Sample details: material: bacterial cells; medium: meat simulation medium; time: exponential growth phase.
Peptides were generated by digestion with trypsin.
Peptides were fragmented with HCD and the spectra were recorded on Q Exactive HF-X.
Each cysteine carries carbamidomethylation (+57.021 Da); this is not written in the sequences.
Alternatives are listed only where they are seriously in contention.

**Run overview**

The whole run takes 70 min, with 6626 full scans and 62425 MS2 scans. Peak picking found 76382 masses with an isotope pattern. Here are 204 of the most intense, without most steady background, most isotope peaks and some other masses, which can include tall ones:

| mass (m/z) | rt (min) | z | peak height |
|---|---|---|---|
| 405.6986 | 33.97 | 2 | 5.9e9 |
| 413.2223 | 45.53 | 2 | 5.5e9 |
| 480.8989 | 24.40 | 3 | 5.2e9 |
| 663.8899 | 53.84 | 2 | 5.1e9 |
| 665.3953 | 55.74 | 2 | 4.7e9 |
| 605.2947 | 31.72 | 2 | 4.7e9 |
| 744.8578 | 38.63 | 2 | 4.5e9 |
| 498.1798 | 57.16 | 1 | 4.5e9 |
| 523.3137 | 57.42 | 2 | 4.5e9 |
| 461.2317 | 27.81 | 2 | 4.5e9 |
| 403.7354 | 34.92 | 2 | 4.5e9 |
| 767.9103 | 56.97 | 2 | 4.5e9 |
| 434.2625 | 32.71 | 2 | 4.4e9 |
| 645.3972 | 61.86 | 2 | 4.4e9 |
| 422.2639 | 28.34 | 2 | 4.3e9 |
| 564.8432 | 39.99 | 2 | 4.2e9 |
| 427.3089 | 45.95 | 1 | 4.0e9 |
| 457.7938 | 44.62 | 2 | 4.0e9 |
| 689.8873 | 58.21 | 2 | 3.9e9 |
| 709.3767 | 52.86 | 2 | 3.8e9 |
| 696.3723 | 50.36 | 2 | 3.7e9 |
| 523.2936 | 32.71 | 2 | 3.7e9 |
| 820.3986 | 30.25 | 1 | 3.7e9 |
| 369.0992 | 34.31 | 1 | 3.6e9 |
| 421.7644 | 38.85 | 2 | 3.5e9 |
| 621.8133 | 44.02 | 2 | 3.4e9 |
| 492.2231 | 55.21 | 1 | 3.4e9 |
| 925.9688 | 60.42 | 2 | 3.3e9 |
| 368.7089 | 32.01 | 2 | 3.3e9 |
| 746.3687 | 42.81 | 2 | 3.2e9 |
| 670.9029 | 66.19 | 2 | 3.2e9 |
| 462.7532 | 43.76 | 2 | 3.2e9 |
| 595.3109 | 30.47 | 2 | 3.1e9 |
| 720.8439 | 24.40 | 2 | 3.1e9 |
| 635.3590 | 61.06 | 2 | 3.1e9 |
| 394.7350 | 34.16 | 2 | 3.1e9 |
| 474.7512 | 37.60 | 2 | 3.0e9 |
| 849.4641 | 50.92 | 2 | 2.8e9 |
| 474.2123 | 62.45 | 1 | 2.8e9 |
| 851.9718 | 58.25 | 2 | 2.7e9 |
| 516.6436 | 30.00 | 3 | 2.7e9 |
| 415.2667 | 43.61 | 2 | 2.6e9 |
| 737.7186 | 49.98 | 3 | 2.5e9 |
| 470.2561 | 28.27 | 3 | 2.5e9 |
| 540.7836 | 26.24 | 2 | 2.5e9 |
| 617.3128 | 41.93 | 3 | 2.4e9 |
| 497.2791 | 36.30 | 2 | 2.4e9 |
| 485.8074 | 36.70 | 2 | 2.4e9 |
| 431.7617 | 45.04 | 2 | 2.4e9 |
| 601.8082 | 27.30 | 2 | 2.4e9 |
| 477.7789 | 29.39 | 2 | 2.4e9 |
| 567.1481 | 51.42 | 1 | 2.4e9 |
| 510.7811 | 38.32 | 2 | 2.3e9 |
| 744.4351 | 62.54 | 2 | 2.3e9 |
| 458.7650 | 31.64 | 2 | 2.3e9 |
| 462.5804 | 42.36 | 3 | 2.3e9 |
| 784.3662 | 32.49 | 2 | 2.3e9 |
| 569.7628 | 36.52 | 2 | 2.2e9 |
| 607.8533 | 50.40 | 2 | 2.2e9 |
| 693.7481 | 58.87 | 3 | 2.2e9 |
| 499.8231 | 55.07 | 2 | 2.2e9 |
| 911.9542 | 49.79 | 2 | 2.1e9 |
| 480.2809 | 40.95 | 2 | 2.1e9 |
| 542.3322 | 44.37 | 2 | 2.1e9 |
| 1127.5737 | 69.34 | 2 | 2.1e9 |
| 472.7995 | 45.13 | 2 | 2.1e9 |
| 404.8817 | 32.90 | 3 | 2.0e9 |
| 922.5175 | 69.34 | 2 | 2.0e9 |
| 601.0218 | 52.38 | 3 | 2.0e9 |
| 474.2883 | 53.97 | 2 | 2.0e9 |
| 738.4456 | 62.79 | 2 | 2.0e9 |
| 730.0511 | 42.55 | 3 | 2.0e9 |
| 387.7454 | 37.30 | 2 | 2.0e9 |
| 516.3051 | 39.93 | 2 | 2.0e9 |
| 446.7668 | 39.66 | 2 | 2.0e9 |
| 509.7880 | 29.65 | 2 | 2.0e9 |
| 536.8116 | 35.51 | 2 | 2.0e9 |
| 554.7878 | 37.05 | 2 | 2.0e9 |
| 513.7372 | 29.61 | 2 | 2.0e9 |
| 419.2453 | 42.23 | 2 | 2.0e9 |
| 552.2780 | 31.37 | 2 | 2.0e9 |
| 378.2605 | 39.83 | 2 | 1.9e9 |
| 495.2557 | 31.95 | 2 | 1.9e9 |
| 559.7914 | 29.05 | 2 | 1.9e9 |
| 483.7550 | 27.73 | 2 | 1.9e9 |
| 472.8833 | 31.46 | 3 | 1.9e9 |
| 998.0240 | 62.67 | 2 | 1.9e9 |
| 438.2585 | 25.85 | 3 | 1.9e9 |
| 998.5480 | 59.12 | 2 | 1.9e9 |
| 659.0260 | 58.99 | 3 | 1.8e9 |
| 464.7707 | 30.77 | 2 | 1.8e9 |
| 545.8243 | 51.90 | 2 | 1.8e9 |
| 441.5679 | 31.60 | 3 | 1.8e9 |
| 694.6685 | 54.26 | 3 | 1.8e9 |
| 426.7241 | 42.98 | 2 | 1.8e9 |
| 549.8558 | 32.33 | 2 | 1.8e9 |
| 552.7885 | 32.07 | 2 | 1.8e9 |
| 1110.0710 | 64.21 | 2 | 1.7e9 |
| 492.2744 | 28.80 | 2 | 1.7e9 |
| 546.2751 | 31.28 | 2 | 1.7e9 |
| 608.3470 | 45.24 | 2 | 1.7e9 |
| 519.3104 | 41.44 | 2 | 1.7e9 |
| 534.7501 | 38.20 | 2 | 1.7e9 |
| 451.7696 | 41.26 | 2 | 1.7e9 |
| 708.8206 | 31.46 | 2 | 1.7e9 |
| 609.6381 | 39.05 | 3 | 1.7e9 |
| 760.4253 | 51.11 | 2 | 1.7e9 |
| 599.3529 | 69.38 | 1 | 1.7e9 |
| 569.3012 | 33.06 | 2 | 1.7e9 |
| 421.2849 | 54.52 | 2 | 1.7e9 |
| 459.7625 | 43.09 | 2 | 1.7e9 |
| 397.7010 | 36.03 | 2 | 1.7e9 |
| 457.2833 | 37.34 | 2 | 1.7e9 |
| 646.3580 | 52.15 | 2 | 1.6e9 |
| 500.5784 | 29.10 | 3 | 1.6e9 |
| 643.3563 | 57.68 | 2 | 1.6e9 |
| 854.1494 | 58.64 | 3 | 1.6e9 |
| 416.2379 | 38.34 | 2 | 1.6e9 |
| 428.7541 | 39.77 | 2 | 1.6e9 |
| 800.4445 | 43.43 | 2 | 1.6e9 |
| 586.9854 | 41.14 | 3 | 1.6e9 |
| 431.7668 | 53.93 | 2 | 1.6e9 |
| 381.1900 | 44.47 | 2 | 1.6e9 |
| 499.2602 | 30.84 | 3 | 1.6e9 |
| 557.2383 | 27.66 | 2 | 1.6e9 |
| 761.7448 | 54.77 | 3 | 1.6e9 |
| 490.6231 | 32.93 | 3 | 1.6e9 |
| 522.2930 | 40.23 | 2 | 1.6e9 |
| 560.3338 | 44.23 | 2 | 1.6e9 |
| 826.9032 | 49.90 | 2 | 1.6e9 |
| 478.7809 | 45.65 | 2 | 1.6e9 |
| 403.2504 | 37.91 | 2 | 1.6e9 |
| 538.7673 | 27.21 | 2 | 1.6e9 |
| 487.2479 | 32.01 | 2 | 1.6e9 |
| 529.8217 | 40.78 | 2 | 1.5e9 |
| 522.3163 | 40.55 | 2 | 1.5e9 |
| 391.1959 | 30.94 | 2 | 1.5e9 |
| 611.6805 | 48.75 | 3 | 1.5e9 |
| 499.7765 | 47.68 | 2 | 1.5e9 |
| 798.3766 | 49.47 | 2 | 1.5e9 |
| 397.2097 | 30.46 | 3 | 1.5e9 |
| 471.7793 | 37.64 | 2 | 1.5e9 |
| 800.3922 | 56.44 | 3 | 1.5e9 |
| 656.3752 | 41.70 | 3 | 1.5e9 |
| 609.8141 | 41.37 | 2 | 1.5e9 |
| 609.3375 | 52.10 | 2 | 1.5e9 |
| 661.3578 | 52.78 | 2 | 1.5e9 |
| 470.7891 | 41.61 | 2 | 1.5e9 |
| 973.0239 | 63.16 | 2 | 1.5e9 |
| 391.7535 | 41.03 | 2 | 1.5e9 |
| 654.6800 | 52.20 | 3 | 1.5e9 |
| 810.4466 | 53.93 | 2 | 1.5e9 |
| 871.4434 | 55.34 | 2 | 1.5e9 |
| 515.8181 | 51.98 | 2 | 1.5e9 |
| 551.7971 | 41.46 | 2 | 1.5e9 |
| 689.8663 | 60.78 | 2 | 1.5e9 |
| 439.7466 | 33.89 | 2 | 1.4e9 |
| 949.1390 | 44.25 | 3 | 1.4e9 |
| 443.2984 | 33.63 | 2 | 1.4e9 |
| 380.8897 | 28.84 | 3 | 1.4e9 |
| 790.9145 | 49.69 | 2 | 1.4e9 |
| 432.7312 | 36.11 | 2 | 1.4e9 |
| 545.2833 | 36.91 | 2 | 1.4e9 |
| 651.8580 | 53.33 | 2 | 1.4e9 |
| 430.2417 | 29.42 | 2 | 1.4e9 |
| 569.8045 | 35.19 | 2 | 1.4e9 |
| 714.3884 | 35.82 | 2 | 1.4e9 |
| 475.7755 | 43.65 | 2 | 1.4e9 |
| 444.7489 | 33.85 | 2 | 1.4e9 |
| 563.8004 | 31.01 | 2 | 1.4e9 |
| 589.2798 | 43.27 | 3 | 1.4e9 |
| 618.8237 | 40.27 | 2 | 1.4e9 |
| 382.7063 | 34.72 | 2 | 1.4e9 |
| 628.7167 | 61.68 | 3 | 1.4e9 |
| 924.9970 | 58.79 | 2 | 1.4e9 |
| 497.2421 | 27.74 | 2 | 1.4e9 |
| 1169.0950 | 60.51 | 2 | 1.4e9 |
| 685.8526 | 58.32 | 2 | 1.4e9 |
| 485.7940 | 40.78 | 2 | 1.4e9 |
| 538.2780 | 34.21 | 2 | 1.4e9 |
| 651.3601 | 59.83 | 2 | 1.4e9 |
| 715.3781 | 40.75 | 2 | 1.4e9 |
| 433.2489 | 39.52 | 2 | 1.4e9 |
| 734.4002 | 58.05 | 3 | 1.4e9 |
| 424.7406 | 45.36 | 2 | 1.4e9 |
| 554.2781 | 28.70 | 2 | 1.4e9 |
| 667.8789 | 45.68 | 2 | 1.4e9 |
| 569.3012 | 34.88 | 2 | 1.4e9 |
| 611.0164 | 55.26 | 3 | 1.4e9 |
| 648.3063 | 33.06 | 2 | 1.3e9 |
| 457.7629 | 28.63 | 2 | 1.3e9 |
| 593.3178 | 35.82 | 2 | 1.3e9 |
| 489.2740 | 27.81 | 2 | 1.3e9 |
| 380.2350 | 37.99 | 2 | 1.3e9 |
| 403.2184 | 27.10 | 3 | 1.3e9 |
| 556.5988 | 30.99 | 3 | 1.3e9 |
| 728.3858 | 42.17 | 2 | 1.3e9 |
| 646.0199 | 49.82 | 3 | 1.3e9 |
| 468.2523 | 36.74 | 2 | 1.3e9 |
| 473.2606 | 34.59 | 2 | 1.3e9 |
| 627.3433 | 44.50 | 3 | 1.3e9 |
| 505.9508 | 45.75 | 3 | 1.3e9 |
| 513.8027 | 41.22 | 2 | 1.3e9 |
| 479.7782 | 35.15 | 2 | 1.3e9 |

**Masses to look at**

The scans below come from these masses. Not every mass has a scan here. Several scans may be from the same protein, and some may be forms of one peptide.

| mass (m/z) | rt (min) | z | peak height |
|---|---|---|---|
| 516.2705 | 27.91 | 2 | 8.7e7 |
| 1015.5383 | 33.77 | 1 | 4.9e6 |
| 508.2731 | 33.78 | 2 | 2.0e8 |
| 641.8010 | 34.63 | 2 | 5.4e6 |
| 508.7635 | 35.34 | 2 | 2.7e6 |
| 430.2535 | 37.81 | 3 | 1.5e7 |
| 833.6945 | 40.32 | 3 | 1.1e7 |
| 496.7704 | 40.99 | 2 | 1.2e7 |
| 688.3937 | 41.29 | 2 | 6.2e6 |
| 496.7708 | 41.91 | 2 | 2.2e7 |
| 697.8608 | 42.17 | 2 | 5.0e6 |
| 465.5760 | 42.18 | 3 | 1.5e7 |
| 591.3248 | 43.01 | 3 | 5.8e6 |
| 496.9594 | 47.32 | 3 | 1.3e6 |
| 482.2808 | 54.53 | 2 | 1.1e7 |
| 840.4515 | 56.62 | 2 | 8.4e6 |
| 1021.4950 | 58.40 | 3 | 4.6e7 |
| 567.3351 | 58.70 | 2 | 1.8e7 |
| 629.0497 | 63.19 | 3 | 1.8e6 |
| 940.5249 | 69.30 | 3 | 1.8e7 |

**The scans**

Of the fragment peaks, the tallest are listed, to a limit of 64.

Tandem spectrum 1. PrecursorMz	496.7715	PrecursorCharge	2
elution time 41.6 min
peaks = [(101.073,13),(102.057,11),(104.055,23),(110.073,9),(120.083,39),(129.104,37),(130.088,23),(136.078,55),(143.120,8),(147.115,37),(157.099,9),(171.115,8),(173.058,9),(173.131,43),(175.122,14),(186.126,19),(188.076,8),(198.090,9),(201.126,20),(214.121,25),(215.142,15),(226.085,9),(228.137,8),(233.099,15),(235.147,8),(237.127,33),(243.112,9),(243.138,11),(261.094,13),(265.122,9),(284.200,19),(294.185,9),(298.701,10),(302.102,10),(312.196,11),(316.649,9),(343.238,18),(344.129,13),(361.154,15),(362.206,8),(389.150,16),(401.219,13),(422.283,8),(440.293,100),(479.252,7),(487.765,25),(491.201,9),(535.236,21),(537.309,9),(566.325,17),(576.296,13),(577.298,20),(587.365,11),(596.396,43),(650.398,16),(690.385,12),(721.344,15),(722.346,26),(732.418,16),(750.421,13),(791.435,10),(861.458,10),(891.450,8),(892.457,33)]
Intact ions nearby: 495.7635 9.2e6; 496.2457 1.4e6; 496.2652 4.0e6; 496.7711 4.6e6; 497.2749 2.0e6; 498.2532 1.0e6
Matched peaks: 440.293: y4; 136.078: imm(Y); 120.083: imm(F); 147.115: y1; 129.104: y1-H2O; 487.765: prec-H2O²⁺; 130.088: y1-NH3; 535.236: b4-H2O; 343.238: y3; 389.150: b3-NH3; 101.073: a1; 750.421: y6; 587.365: y5; 226.085: b2-NH3; 294.185: y5²⁺; 243.112: b2; 422.283: y4-H2O
Proposed sequence: QNYFPPVK
Confidence in the match: confident

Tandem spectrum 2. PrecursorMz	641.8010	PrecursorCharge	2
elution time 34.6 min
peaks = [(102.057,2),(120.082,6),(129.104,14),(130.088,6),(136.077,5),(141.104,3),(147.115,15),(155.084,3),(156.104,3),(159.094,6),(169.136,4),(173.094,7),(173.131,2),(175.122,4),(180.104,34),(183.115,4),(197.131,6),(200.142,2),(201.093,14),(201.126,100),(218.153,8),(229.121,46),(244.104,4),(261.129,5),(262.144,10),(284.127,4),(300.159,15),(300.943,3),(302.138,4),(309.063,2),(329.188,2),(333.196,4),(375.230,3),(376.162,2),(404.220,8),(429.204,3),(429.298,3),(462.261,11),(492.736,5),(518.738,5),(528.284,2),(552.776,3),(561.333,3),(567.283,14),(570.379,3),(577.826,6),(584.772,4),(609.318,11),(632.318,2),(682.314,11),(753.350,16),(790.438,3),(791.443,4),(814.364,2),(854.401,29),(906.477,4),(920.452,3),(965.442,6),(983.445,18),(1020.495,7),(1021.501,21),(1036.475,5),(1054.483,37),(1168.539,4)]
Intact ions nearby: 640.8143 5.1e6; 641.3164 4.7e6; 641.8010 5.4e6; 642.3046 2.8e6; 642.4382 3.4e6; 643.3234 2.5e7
Matched peaks: 201.126: a2; 229.121: b2; 1054.483: y10; 854.401: y8; 983.445: y9; 753.350: y7; 300.159: b3; 147.115: y1; 129.104: y1-H2O; 567.283: y5; 682.314: y6; 218.153: y2; 404.220: y4; 173.094: int. TA; 965.442: y9-H2O; 130.088: y1-NH3; 518.738: y10-H2O²⁺; 1036.475: y10-H2O; 136.077: imm(Y); 302.138: int. AET; 284.127: int. AET-H2O; 429.204: b4; 155.084: int. TA-H2O; 329.188: y3-H2O; 102.057: imm(E); 200.142: y2-H2O
Proposed sequence: DIAETADYGEAK
Confidence in the match: confident
Apparently also in the isolation window: LM[Oxidation]DDTQVSIDK (2+), giving 261.129: b2; 262.144: y2; 375.230: y3; 376.162: b3; 462.261: y4; 561.333: y5; 790.438: y7; 1020.495: y9

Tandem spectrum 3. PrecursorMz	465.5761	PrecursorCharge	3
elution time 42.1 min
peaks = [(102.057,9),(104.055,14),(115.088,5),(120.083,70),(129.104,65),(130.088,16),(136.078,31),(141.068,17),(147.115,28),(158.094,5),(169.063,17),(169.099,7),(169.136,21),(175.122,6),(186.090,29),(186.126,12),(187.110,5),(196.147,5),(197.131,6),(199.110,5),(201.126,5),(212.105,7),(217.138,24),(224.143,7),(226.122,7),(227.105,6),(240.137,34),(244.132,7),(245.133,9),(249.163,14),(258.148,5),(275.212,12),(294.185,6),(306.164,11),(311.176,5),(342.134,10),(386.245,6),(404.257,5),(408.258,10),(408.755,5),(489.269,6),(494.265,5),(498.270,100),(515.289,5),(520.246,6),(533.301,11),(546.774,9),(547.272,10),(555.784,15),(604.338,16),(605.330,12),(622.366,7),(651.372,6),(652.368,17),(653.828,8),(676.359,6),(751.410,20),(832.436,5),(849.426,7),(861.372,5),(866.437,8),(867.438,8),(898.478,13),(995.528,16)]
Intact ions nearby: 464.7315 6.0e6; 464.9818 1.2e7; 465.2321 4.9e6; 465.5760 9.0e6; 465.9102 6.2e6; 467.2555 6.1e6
Matched peaks: 498.270: y8²⁺; 120.083: imm(F); 129.104: y1-H2O; 240.137: int. EK-H2O; 186.090: b2; 147.115: y1; 217.138: int. PF-CO; 751.410: y6; 169.063: b2-NH3; 130.088: y1-NH3; 995.528: y8; 555.784: y9²⁺; 898.478: y7; 547.272: y9-NH3²⁺; 102.057: imm(E); 546.774: y9-H2O²⁺; 245.133: int. PF; 653.828: y11-NH3²⁺; 622.366: y5; 489.269: y8-H2O²⁺; 294.185: y2; 494.265: y4; 258.148: int. EK; 158.094: a2
Proposed sequence: ANVDPFEKEAFK
Confidence in the match: confident

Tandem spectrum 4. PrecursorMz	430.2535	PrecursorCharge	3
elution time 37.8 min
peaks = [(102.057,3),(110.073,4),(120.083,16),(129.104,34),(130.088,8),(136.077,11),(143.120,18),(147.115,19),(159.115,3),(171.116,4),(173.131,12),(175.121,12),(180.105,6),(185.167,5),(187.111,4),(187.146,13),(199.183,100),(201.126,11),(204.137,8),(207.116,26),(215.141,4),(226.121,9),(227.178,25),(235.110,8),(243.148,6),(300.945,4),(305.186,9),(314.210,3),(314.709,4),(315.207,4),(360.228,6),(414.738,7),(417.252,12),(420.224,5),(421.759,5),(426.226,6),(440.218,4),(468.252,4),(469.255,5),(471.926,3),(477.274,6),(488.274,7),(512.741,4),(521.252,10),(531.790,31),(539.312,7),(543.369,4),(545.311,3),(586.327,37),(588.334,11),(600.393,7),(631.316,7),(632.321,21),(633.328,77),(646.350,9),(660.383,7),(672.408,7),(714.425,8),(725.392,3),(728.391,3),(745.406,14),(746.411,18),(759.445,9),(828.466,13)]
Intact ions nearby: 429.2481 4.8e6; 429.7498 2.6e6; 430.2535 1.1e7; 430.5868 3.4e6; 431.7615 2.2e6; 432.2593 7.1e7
Matched peaks: 199.183: a2; 586.327: y6; 129.104: y1-H2O; 531.790: y10²⁺; 227.178: b2; 147.115: y1; 120.083: imm(F); 828.466: y8; 588.334: y11²⁺; 130.088: y1-NH3; 714.425: y7; 488.274: y9²⁺; 414.738: y8²⁺; 360.228: y4; 440.218: int. PEGGV; 102.057: imm(E); 314.210: b3
Proposed sequence: ILSFNKPEGGVK
Confidence in the match: confident

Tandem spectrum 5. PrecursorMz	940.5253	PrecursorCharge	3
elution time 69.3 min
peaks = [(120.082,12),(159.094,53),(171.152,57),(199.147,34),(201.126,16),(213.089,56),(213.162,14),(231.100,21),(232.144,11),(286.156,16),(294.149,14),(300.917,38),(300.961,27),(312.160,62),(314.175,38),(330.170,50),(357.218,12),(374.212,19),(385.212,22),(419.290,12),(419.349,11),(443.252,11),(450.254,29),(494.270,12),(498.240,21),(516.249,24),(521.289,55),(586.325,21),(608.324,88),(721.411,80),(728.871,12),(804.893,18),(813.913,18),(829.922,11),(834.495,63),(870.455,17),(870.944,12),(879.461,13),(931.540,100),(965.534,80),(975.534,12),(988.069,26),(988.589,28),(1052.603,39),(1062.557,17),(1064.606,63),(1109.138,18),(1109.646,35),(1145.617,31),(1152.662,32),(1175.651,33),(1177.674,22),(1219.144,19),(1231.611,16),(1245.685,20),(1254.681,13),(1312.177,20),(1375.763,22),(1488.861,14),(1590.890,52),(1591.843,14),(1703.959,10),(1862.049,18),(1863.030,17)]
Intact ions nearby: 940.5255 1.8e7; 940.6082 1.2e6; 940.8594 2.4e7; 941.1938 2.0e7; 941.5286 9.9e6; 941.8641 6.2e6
Matched peaks: 931.540: y17²⁺; 312.160: b3-H2O; 213.089: b2-H2O; 159.094: imm(W); 330.170: b3; 1052.603: y19²⁺; 1109.646: y20²⁺ 13C; 1175.651: y11; 1152.662: y21²⁺; 988.069: y18²⁺; 516.249: b4; 1375.763: y13; 231.100: b2; 498.240: b4-H2O; 586.325: y6; 1245.685: y22²⁺; 374.212: int. IPY; 1109.138: y20²⁺; 1862.049: y17; 1062.557: y10; 1488.861: y14; 975.534: y9; 120.082: imm(F); 443.252: int. SIEI
Proposed sequence: ETVWSIEIPYLLSILSFNKPEGGVK
Confidence in the match: confident

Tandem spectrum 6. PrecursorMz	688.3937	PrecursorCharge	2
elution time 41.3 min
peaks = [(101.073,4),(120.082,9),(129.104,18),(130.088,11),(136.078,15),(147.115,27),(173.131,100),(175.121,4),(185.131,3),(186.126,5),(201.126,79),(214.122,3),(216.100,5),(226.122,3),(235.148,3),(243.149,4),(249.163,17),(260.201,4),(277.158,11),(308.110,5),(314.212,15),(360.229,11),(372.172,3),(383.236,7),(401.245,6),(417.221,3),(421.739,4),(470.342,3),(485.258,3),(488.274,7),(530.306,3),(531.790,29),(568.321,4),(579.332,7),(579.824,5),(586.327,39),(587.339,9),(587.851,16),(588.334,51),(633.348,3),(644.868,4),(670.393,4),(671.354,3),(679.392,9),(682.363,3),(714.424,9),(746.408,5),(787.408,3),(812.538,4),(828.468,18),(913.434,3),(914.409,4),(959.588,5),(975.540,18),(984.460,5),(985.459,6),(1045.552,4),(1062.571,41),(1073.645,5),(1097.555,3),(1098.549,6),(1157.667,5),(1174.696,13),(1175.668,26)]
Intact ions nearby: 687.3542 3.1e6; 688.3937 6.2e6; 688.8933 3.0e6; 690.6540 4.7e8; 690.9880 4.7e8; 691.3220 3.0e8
Compared with scan 4, the neutral mass is about 87.03 Da heavier. Shared peaks include that scan's y1, y4, y6, y7, y8, y9²⁺, y10²⁺ and y11²⁺. Shifted by that mass: scan 4's b2 to 314.212 (b3 here), b3 to 401.245 (b4 here).
Matched peaks: 173.131: a2; 201.126: b2; 588.334: y11²⁺; 1062.571: y10; 586.327: y6; 531.790: y10²⁺; 147.115: y1; 1175.668: y11; 975.540: y9; 828.468: y8; 129.104: y1-H2O; 314.212: b3; 360.229: y4; 130.088: y1-NH3; 714.424: y7; 679.392: prec-H2O²⁺; 120.082: imm(F); 383.236: b4-H2O; 488.274: y9²⁺; 579.332: y11-H2O²⁺; 401.245: b4; 579.824: y11-NH3²⁺; 243.149: int. NK; 1045.552: y10-NH3; 568.321: y6-H2O; 214.122: int. GGV; 530.306: b5-H2O
Proposed sequence: SILSFNKPEGGVK
Confidence in the match: confident

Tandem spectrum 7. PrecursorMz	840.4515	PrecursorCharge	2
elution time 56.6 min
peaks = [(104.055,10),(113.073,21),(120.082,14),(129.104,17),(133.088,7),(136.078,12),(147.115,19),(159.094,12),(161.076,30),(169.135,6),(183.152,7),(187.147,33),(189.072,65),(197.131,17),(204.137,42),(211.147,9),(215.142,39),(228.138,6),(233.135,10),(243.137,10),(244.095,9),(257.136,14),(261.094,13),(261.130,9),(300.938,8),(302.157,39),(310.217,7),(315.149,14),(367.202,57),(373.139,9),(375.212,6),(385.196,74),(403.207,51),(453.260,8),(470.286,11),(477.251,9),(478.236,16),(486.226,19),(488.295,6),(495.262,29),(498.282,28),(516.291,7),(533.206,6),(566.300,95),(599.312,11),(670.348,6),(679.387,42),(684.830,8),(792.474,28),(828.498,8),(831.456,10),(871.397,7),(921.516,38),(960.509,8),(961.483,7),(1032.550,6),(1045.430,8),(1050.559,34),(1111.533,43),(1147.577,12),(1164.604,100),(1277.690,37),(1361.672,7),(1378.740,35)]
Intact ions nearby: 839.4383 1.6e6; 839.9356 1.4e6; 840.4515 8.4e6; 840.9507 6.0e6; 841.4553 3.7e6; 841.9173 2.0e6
Matched peaks: 1164.604: y10; 566.300: y5; 385.196: b4-H2O; 189.072: b2; 367.202: y3; 403.207: b4; 204.137: y2; 679.387: y6; 302.157: b3; 215.142: int. LT; 921.516: y8; 1277.690: y11; 1378.740: y12; 1050.559: y9; 187.147: int. LT-CO; 161.076: a2; 495.262: y4; 792.474: y7; 498.282: b5-H2O; 147.115: y1; 486.226: int. INEE; 129.104: y1-H2O; 197.131: int. LT-H2O; 478.236: y4-NH3; 1147.577: y10-NH3; 136.078: imm(Y); 243.137: int. EL; 104.055: imm(M); 477.251: y4-H2O; 373.139: int. NEE; 244.095: int. NE; 871.397: b8-NH3; 516.291: b5; 228.138: int. IN; 1032.550: y9-H2O; 375.212: a4; 488.295: a5
Proposed sequence: GMLTINEELIAQYGK
Confidence in the match: confident

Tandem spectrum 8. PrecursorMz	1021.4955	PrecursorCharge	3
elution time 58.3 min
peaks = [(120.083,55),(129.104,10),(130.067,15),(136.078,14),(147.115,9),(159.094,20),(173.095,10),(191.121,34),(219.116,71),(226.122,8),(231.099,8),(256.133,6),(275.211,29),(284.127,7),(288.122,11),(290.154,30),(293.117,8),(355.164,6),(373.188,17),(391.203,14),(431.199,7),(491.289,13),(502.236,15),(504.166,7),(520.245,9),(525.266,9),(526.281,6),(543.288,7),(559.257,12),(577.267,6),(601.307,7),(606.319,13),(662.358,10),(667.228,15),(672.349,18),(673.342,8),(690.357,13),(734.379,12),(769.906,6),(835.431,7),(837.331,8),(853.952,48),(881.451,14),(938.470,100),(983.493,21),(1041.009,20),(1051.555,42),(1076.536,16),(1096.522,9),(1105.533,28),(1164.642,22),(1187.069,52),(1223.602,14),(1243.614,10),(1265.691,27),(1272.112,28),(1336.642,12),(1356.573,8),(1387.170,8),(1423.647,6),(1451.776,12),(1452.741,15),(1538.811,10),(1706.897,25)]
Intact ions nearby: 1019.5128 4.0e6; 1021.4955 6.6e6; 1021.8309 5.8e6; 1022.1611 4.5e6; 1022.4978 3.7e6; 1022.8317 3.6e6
Matched peaks: 938.470: y8; 219.116: b2; 120.083: imm(F); 1187.069: y21²⁺; 853.952: y15²⁺; 1051.555: y9; 191.121: a2; 290.154: b3; 275.211: y2; 1272.112: y23²⁺; 1105.533: y20²⁺; 1265.691: y11; 1706.897: y15; 1164.642: y10; 983.493: y18²⁺; 159.094: imm(W); 1041.009: y19²⁺; 672.349: b7-H2O; 373.188: b4-H2O; 502.236: b5-H2O; 391.203: b4; 136.078: imm(Y); 881.451: y7; 491.289: y4; 690.357: b7; 606.319: y5; 559.257: b6-H2O; 734.379: y6; 1336.642: y24²⁺; 1451.776: y12; 288.122: int. TEG; 173.095: int. AT; 1538.811: y13; 662.358: a7; 1243.614: y22²⁺; 129.104: y1-H2O; 147.115: y1; 520.245: b5; 1096.522: y20-H2O²⁺; 1387.170: y25²⁺; 1356.573: b13; 293.117: int. YE; 231.099: int. TE; 284.127: int. DPA; 577.267: b6; 256.133: int. PAS; 769.906: y13²⁺; 526.281: y9²⁺
Proposed sequence: FAATEGLYEDSGDPASWTLIGFQDTDKK
Confidence in the match: confident

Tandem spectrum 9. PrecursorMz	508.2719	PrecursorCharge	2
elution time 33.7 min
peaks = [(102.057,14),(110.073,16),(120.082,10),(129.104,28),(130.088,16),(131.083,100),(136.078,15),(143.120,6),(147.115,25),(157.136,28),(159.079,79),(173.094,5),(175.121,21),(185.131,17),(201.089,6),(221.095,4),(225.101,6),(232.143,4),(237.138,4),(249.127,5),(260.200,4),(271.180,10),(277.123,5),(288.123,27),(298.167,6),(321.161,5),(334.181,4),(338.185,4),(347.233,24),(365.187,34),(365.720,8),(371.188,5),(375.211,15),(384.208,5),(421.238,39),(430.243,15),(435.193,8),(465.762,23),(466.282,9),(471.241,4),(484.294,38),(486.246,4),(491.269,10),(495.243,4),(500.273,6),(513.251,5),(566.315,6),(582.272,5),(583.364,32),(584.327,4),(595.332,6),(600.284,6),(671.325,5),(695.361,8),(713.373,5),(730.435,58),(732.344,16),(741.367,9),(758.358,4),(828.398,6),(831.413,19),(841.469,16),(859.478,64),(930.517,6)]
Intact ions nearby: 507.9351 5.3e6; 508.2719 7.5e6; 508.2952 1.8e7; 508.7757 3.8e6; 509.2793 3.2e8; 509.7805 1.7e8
Matched peaks: 129.104: y1-H2O; 157.136: a2; 147.115: y1; 831.413: y7; 185.131: b2; 732.344: y6; 130.088: y1-NH3; 375.211: y3; 600.284: y5-H2O; 486.246: y4-NH3
Proposed sequence: ALVNDQPMK
Confidence in the match: probable

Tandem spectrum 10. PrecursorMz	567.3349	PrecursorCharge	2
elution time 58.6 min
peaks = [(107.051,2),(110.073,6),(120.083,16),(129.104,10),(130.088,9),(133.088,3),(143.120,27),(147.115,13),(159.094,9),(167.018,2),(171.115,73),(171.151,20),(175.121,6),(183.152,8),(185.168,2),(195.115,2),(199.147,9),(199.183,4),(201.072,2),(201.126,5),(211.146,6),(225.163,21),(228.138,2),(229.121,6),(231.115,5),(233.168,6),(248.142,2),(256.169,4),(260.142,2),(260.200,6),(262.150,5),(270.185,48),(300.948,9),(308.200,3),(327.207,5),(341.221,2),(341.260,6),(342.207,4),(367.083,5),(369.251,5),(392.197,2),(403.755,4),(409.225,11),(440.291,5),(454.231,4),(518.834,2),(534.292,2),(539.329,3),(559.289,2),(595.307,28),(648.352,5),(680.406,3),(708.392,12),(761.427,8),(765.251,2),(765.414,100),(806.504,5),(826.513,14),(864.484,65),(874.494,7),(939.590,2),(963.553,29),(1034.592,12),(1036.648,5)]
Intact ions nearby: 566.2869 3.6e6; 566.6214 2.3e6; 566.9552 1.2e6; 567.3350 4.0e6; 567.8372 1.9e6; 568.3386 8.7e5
Matched peaks: 765.414: y6; 171.115: b2; 864.484: y7; 270.185: b3; 963.553: y8; 595.307: y4; 143.120: a2; 171.151: int. VV-CO; 120.083: imm(F); 1034.592: y9; 708.392: y5; 409.225: y3; 199.147: int. VV; 159.094: imm(W); 175.121: y1; 341.260: a4; 327.207: int. AVVG; 369.251: b4; 256.169: int. VVG; 392.197: y3-NH3
Proposed sequence: VAVVGLWFSR
Confidence in the match: confident

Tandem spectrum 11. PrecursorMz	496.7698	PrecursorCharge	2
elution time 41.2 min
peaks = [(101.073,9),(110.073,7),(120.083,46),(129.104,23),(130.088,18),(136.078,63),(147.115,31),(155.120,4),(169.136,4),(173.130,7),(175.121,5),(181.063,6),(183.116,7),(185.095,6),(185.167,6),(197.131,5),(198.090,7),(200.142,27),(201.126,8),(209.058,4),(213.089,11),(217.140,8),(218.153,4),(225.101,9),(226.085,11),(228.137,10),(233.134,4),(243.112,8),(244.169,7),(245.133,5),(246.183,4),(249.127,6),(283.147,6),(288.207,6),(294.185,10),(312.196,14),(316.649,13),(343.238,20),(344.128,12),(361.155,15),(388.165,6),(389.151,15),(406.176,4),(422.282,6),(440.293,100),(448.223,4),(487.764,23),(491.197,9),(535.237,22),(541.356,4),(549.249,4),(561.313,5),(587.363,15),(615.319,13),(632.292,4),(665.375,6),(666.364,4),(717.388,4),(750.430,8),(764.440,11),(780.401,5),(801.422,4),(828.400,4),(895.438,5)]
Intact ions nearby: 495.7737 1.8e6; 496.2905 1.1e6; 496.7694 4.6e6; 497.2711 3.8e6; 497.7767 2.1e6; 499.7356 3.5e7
Same precursor as scan 1 and at about the same time. Recurring here: scan 1's b2, y1, y3, y4, y5, y5²⁺ and y6.
Matched peaks: 440.293: y4; 136.078: imm(Y); 120.083: imm(F); 147.115: y1; 487.764: prec-H2O²⁺; 129.104: y1-H2O; 535.237: b4-H2O; 343.238: y3; 130.088: y1-NH3; 389.151: b3-NH3; 587.363: y5; 226.085: b2-NH3; 294.185: y5²⁺; 225.101: b2-H2O; 101.073: a1; 243.112: b2; 750.430: y6; 422.282: y4-H2O; 388.165: b3-H2O; 245.133: int. FP; 197.131: int. PV; 169.136: int. PV-CO; 246.183: y2; 406.176: b3; 632.292: b5-H2O
Proposed sequence: QNYFPPVK
Confidence in the match: confident

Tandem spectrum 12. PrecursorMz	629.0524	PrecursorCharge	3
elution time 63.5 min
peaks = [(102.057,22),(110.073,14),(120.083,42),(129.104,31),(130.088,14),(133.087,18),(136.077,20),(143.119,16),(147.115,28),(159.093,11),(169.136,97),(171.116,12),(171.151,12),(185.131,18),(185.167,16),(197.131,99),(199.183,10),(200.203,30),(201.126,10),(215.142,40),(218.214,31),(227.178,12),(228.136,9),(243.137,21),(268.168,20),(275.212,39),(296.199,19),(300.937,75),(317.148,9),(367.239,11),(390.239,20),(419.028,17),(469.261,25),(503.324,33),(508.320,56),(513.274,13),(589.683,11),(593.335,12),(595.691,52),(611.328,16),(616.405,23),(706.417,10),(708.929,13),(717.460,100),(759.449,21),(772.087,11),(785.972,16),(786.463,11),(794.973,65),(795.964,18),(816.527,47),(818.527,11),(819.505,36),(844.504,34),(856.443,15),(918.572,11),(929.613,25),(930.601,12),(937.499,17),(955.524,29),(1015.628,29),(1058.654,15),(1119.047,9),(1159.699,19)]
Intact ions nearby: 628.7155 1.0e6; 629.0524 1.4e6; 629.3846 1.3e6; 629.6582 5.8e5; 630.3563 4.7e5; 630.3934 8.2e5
Matched peaks: none made
Proposed sequence: not identified

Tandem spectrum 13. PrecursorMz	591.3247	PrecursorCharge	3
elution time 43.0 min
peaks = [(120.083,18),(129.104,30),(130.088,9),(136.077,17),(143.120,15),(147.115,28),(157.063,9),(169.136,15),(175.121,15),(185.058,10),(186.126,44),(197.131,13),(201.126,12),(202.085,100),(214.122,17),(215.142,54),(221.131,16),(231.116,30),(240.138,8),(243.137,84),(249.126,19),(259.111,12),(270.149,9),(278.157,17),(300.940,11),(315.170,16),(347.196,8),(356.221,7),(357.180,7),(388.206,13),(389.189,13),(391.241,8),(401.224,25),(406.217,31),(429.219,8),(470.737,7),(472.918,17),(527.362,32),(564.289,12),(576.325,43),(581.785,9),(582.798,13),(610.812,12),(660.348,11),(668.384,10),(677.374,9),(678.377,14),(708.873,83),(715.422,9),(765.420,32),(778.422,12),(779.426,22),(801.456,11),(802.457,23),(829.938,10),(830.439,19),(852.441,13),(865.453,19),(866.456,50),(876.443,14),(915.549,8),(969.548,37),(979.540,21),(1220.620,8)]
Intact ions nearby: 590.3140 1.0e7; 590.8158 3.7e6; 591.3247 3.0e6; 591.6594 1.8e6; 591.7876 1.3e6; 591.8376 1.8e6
Matched peaks: 243.137: b2; 708.873: y13²⁺; 215.142: a2; 765.420: y14²⁺; 129.104: y1-H2O; 147.115: y1; 830.439: y15²⁺ 13C; 472.918: y13³⁺; 876.443: y8; 610.812: y11²⁺; 660.348: y12²⁺; 829.938: y15²⁺; 130.088: y1-NH3; 1220.620: y11; 347.196: y3; 356.221: b3
Proposed sequence: IELPVTDKGEETIAEK
Confidence in the match: confident
Apparently also in the isolation window: SNLSTLM[Oxidation]LER (2+), giving 175.121: y1; 202.085: b2; 315.170: b3; 564.289: y4; 677.374: y5; 778.422: y6; 865.453: y7

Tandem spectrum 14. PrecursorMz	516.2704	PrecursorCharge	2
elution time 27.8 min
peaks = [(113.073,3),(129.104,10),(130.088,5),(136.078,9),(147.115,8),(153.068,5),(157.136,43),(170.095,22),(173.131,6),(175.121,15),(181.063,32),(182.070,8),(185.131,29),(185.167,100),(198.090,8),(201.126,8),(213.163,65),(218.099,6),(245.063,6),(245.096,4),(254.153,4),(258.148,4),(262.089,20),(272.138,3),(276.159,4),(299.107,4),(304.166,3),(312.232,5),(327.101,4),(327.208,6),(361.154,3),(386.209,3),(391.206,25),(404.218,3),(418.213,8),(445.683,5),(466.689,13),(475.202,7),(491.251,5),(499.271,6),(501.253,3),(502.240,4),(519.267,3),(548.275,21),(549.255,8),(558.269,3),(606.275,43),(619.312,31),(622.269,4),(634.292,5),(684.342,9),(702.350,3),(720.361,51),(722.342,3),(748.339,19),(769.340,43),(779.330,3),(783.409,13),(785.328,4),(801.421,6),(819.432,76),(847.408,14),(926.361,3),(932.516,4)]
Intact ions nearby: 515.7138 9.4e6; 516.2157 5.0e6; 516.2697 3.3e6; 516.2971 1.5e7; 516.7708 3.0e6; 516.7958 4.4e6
Relative to scan 9, this peptide measures about 16.00 Da heavier. The peaks in common include that scan's b2 and y1. Moved by the same mass: scan 9's y3 to 391.206, y6 to 748.339, y7 to 847.408.
Matched peaks: 157.136: a2; 185.131: b2; 391.206: y3; 748.339: y6; 847.408: y7; 783.409: y7-CH4SO; 129.104: y1-H2O; 684.342: y6-CH4SO; 147.115: y1; 327.208: y3-CH4SO; 634.292: y5; 130.088: y1-NH3; 502.240: y4-NH3; 519.267: y4; 501.253: y4-H2O
Proposed sequence: ALVNDQPM[Oxidation]K
Confidence in the match: confident
Apparently also in the isolation window: VIVTAGSQEK (2+), giving 213.163: b2; 276.159: y2; 312.232: b3; 404.218: y3; 491.251: y4; 548.275: y5; 619.312: y6; 720.361: y7; 819.432: y8; 932.516: y9

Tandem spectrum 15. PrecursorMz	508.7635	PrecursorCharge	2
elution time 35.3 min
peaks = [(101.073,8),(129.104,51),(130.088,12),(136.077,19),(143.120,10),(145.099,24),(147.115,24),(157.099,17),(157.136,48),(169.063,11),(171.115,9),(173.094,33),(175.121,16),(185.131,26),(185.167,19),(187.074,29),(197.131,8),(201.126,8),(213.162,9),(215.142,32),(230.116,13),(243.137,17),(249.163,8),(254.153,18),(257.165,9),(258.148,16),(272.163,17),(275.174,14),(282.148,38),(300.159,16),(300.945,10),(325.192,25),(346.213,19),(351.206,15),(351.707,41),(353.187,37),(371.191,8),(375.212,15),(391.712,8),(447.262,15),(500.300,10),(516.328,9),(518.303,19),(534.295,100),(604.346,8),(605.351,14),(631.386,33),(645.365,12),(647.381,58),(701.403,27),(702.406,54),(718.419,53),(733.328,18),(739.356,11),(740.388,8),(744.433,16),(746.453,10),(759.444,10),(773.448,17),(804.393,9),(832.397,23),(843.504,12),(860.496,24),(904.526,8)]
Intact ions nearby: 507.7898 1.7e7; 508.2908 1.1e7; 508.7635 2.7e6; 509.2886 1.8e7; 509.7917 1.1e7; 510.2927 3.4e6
Against scan 9, this peptide measures about 0.98 Da heavier. Shared peaks include scan 9's b2, y1 and y3. Moved by the same mass: scan 9's y6 to 733.328, y7 to 832.397.
Matched peaks: 129.104: y1-H2O; 157.136: a2; 185.131: b2; 147.115: y1; 832.397: y7; 733.328: y6; 375.212: y3; 130.088: y1-NH3; 101.073: imm(Q)
Proposed sequence: ALVN[Deamidated]DQPMK
Confidence in the match: likely
Alternatives: ALVNDQ[Deamidated]PMK - unlikely

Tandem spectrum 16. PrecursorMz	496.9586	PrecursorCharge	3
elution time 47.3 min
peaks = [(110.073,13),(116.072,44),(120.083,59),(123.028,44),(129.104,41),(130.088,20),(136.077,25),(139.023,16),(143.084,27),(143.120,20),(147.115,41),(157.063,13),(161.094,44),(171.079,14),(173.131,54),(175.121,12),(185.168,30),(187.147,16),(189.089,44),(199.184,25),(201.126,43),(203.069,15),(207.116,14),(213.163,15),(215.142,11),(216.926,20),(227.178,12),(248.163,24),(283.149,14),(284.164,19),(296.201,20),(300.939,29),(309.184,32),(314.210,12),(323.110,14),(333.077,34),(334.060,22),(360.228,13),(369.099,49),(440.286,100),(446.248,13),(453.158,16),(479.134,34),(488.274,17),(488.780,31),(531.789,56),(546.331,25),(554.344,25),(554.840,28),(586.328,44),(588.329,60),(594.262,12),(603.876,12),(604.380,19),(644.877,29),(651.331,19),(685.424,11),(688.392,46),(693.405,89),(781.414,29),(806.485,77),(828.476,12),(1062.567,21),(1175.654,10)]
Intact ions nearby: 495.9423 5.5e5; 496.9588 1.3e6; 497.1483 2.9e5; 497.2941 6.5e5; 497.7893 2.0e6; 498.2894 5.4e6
Against scan 6, the neutral mass is about 113.08 Da heavier. Shared peaks include scan 6's y4, y6, y8, y9²⁺, y10, y10²⁺, y11 and y11²⁺. Shifted by that mass: that scan's b2 to 314.210 (b3 here).
Matched peaks: 588.329: y11²⁺; 120.083: imm(F); 531.789: y10²⁺; 173.131: a2; 688.392: y13²⁺; 586.328: y6; 201.126: b2; 147.115: y1; 129.104: y1-H2O; 644.877: y12²⁺; 1062.567: y10; 296.201: b3-H2O; 130.088: y1-NH3; 488.274: y9²⁺; 360.228: y4; 314.210: b3; 828.476: y8; 1175.654: y11
Proposed sequence: LSILSFNKPEGGVK
Confidence in the match: confident

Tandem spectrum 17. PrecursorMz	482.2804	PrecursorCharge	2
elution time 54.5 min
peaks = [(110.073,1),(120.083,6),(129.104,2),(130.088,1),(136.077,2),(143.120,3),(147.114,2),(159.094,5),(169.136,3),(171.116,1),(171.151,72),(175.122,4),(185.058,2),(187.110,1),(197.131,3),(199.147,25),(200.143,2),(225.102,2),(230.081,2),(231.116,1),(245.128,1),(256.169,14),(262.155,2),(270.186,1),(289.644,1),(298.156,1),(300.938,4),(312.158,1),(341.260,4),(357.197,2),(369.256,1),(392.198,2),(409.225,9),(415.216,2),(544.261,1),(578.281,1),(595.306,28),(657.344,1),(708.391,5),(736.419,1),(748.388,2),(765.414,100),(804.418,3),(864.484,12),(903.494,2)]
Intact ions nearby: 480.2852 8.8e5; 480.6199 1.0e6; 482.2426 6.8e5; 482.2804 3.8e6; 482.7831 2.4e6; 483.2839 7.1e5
Against scan 10, the neutral mass is about 170.11 Da lighter. Recurring here: scan 10's y1, y3, y4, y5, y6 and y7. Shifted by that mass: scan 10's b4 to 199.147 (b2 here).
Matched peaks: 765.414: y6; 171.151: a2; 595.306: y4; 199.147: b2; 256.169: b3; 864.484: y7; 409.225: y3; 120.083: imm(F); 708.391: y5; 159.094: imm(W); 341.260: a4; 175.122: y1; 143.120: int. GL-CO; 392.198: y3-NH3; 357.197: int. GLW; 262.155: y2; 748.388: y6-NH3; 289.644: y4-NH3²⁺; 578.281: y4-NH3; 171.116: int. GL; 270.186: int. VGL; 298.156: y4²⁺; 245.128: y2-NH3; 369.256: b4
Proposed sequence: VVGLWFSR
Confidence in the match: confident

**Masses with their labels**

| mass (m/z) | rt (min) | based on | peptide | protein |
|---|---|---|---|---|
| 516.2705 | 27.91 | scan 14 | ALVNDQPM[Oxidation]K | Cytochrome ubiquinol oxidase subunit I (A0AAW9JXV2) |
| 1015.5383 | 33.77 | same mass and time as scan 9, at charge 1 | ALVNDQPMK | Cytochrome ubiquinol oxidase subunit I (A0AAW9JXV2) |
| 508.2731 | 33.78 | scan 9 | ALVNDQPMK | Cytochrome ubiquinol oxidase subunit I (A0AAW9JXV2) |
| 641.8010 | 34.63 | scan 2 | DIAETADYGEAK | DUF5068 domain-containing protein (A0AAW9K5Z0) |
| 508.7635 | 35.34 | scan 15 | ALVN[Deamidated]DQPMK (uncertain) | Cytochrome ubiquinol oxidase subunit I (A0AAW9JXV2), if the peptide is right |
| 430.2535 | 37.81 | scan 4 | ILSFNKPEGGVK | Cytochrome ubiquinol oxidase subunit I (A0AAW9JXV2) |
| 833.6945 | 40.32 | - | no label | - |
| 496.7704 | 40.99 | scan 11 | QNYFPPVK | Cytochrome ubiquinol oxidase subunit I (A0AAW9JXV2) |
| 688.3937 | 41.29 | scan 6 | SILSFNKPEGGVK | Cytochrome ubiquinol oxidase subunit I (A0AAW9JXV2) |
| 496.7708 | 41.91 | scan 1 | QNYFPPVK | Cytochrome ubiquinol oxidase subunit I (A0AAW9JXV2) |
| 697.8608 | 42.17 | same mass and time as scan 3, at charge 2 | ANVDPFEKEAFK | Cytochrome ubiquinol oxidase subunit I (A0AAW9JXV2) |
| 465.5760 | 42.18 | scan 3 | ANVDPFEKEAFK | Cytochrome ubiquinol oxidase subunit I (A0AAW9JXV2) |
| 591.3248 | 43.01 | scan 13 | IELPVTDKGEETIAEK | DUF5068 domain-containing protein (A0AAW9K5Z0) |
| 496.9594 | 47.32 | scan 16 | LSILSFNKPEGGVK | Cytochrome ubiquinol oxidase subunit I (A0AAW9JXV2) |
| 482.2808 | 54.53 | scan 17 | VVGLWFSR | Cytochrome ubiquinol oxidase subunit I (A0AAW9JXV2) |
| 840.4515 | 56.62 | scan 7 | GMLTINEELIAQYGK | Cytochrome ubiquinol oxidase subunit I (A0AAW9JXV2) |
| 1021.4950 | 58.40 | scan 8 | FAATEGLYEDSGDPASWTLIGFQDTDKK | Cytochrome ubiquinol oxidase subunit I (A0AAW9JXV2) |
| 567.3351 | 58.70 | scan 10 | VAVVGLWFSR | Cytochrome ubiquinol oxidase subunit I (A0AAW9JXV2) |
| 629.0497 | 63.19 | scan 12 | no label | - |
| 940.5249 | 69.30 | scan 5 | ETVWSIEIPYLLSILSFNKPEGGVK | Cytochrome ubiquinol oxidase subunit I (A0AAW9JXV2) |

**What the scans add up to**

- Scans 1, 3, 4, 5, 6, 7, 8, 9, 10, 11, 14, 16 and 17: 11 peptides of Cytochrome ubiquinol oxidase subunit I (RAK27_00755, A0AAW9JXV2). These scans cover residues 243-327, 346-355 and 459-470 of its 470 residues. Scan 15 may belong here too.
- Scans 2 and 13: 2 peptides of DUF5068 domain-containing protein (RAK27_09095, A0AAW9K5Z0). These scans cover residues 244-259 and 283-294 of its 425 residues.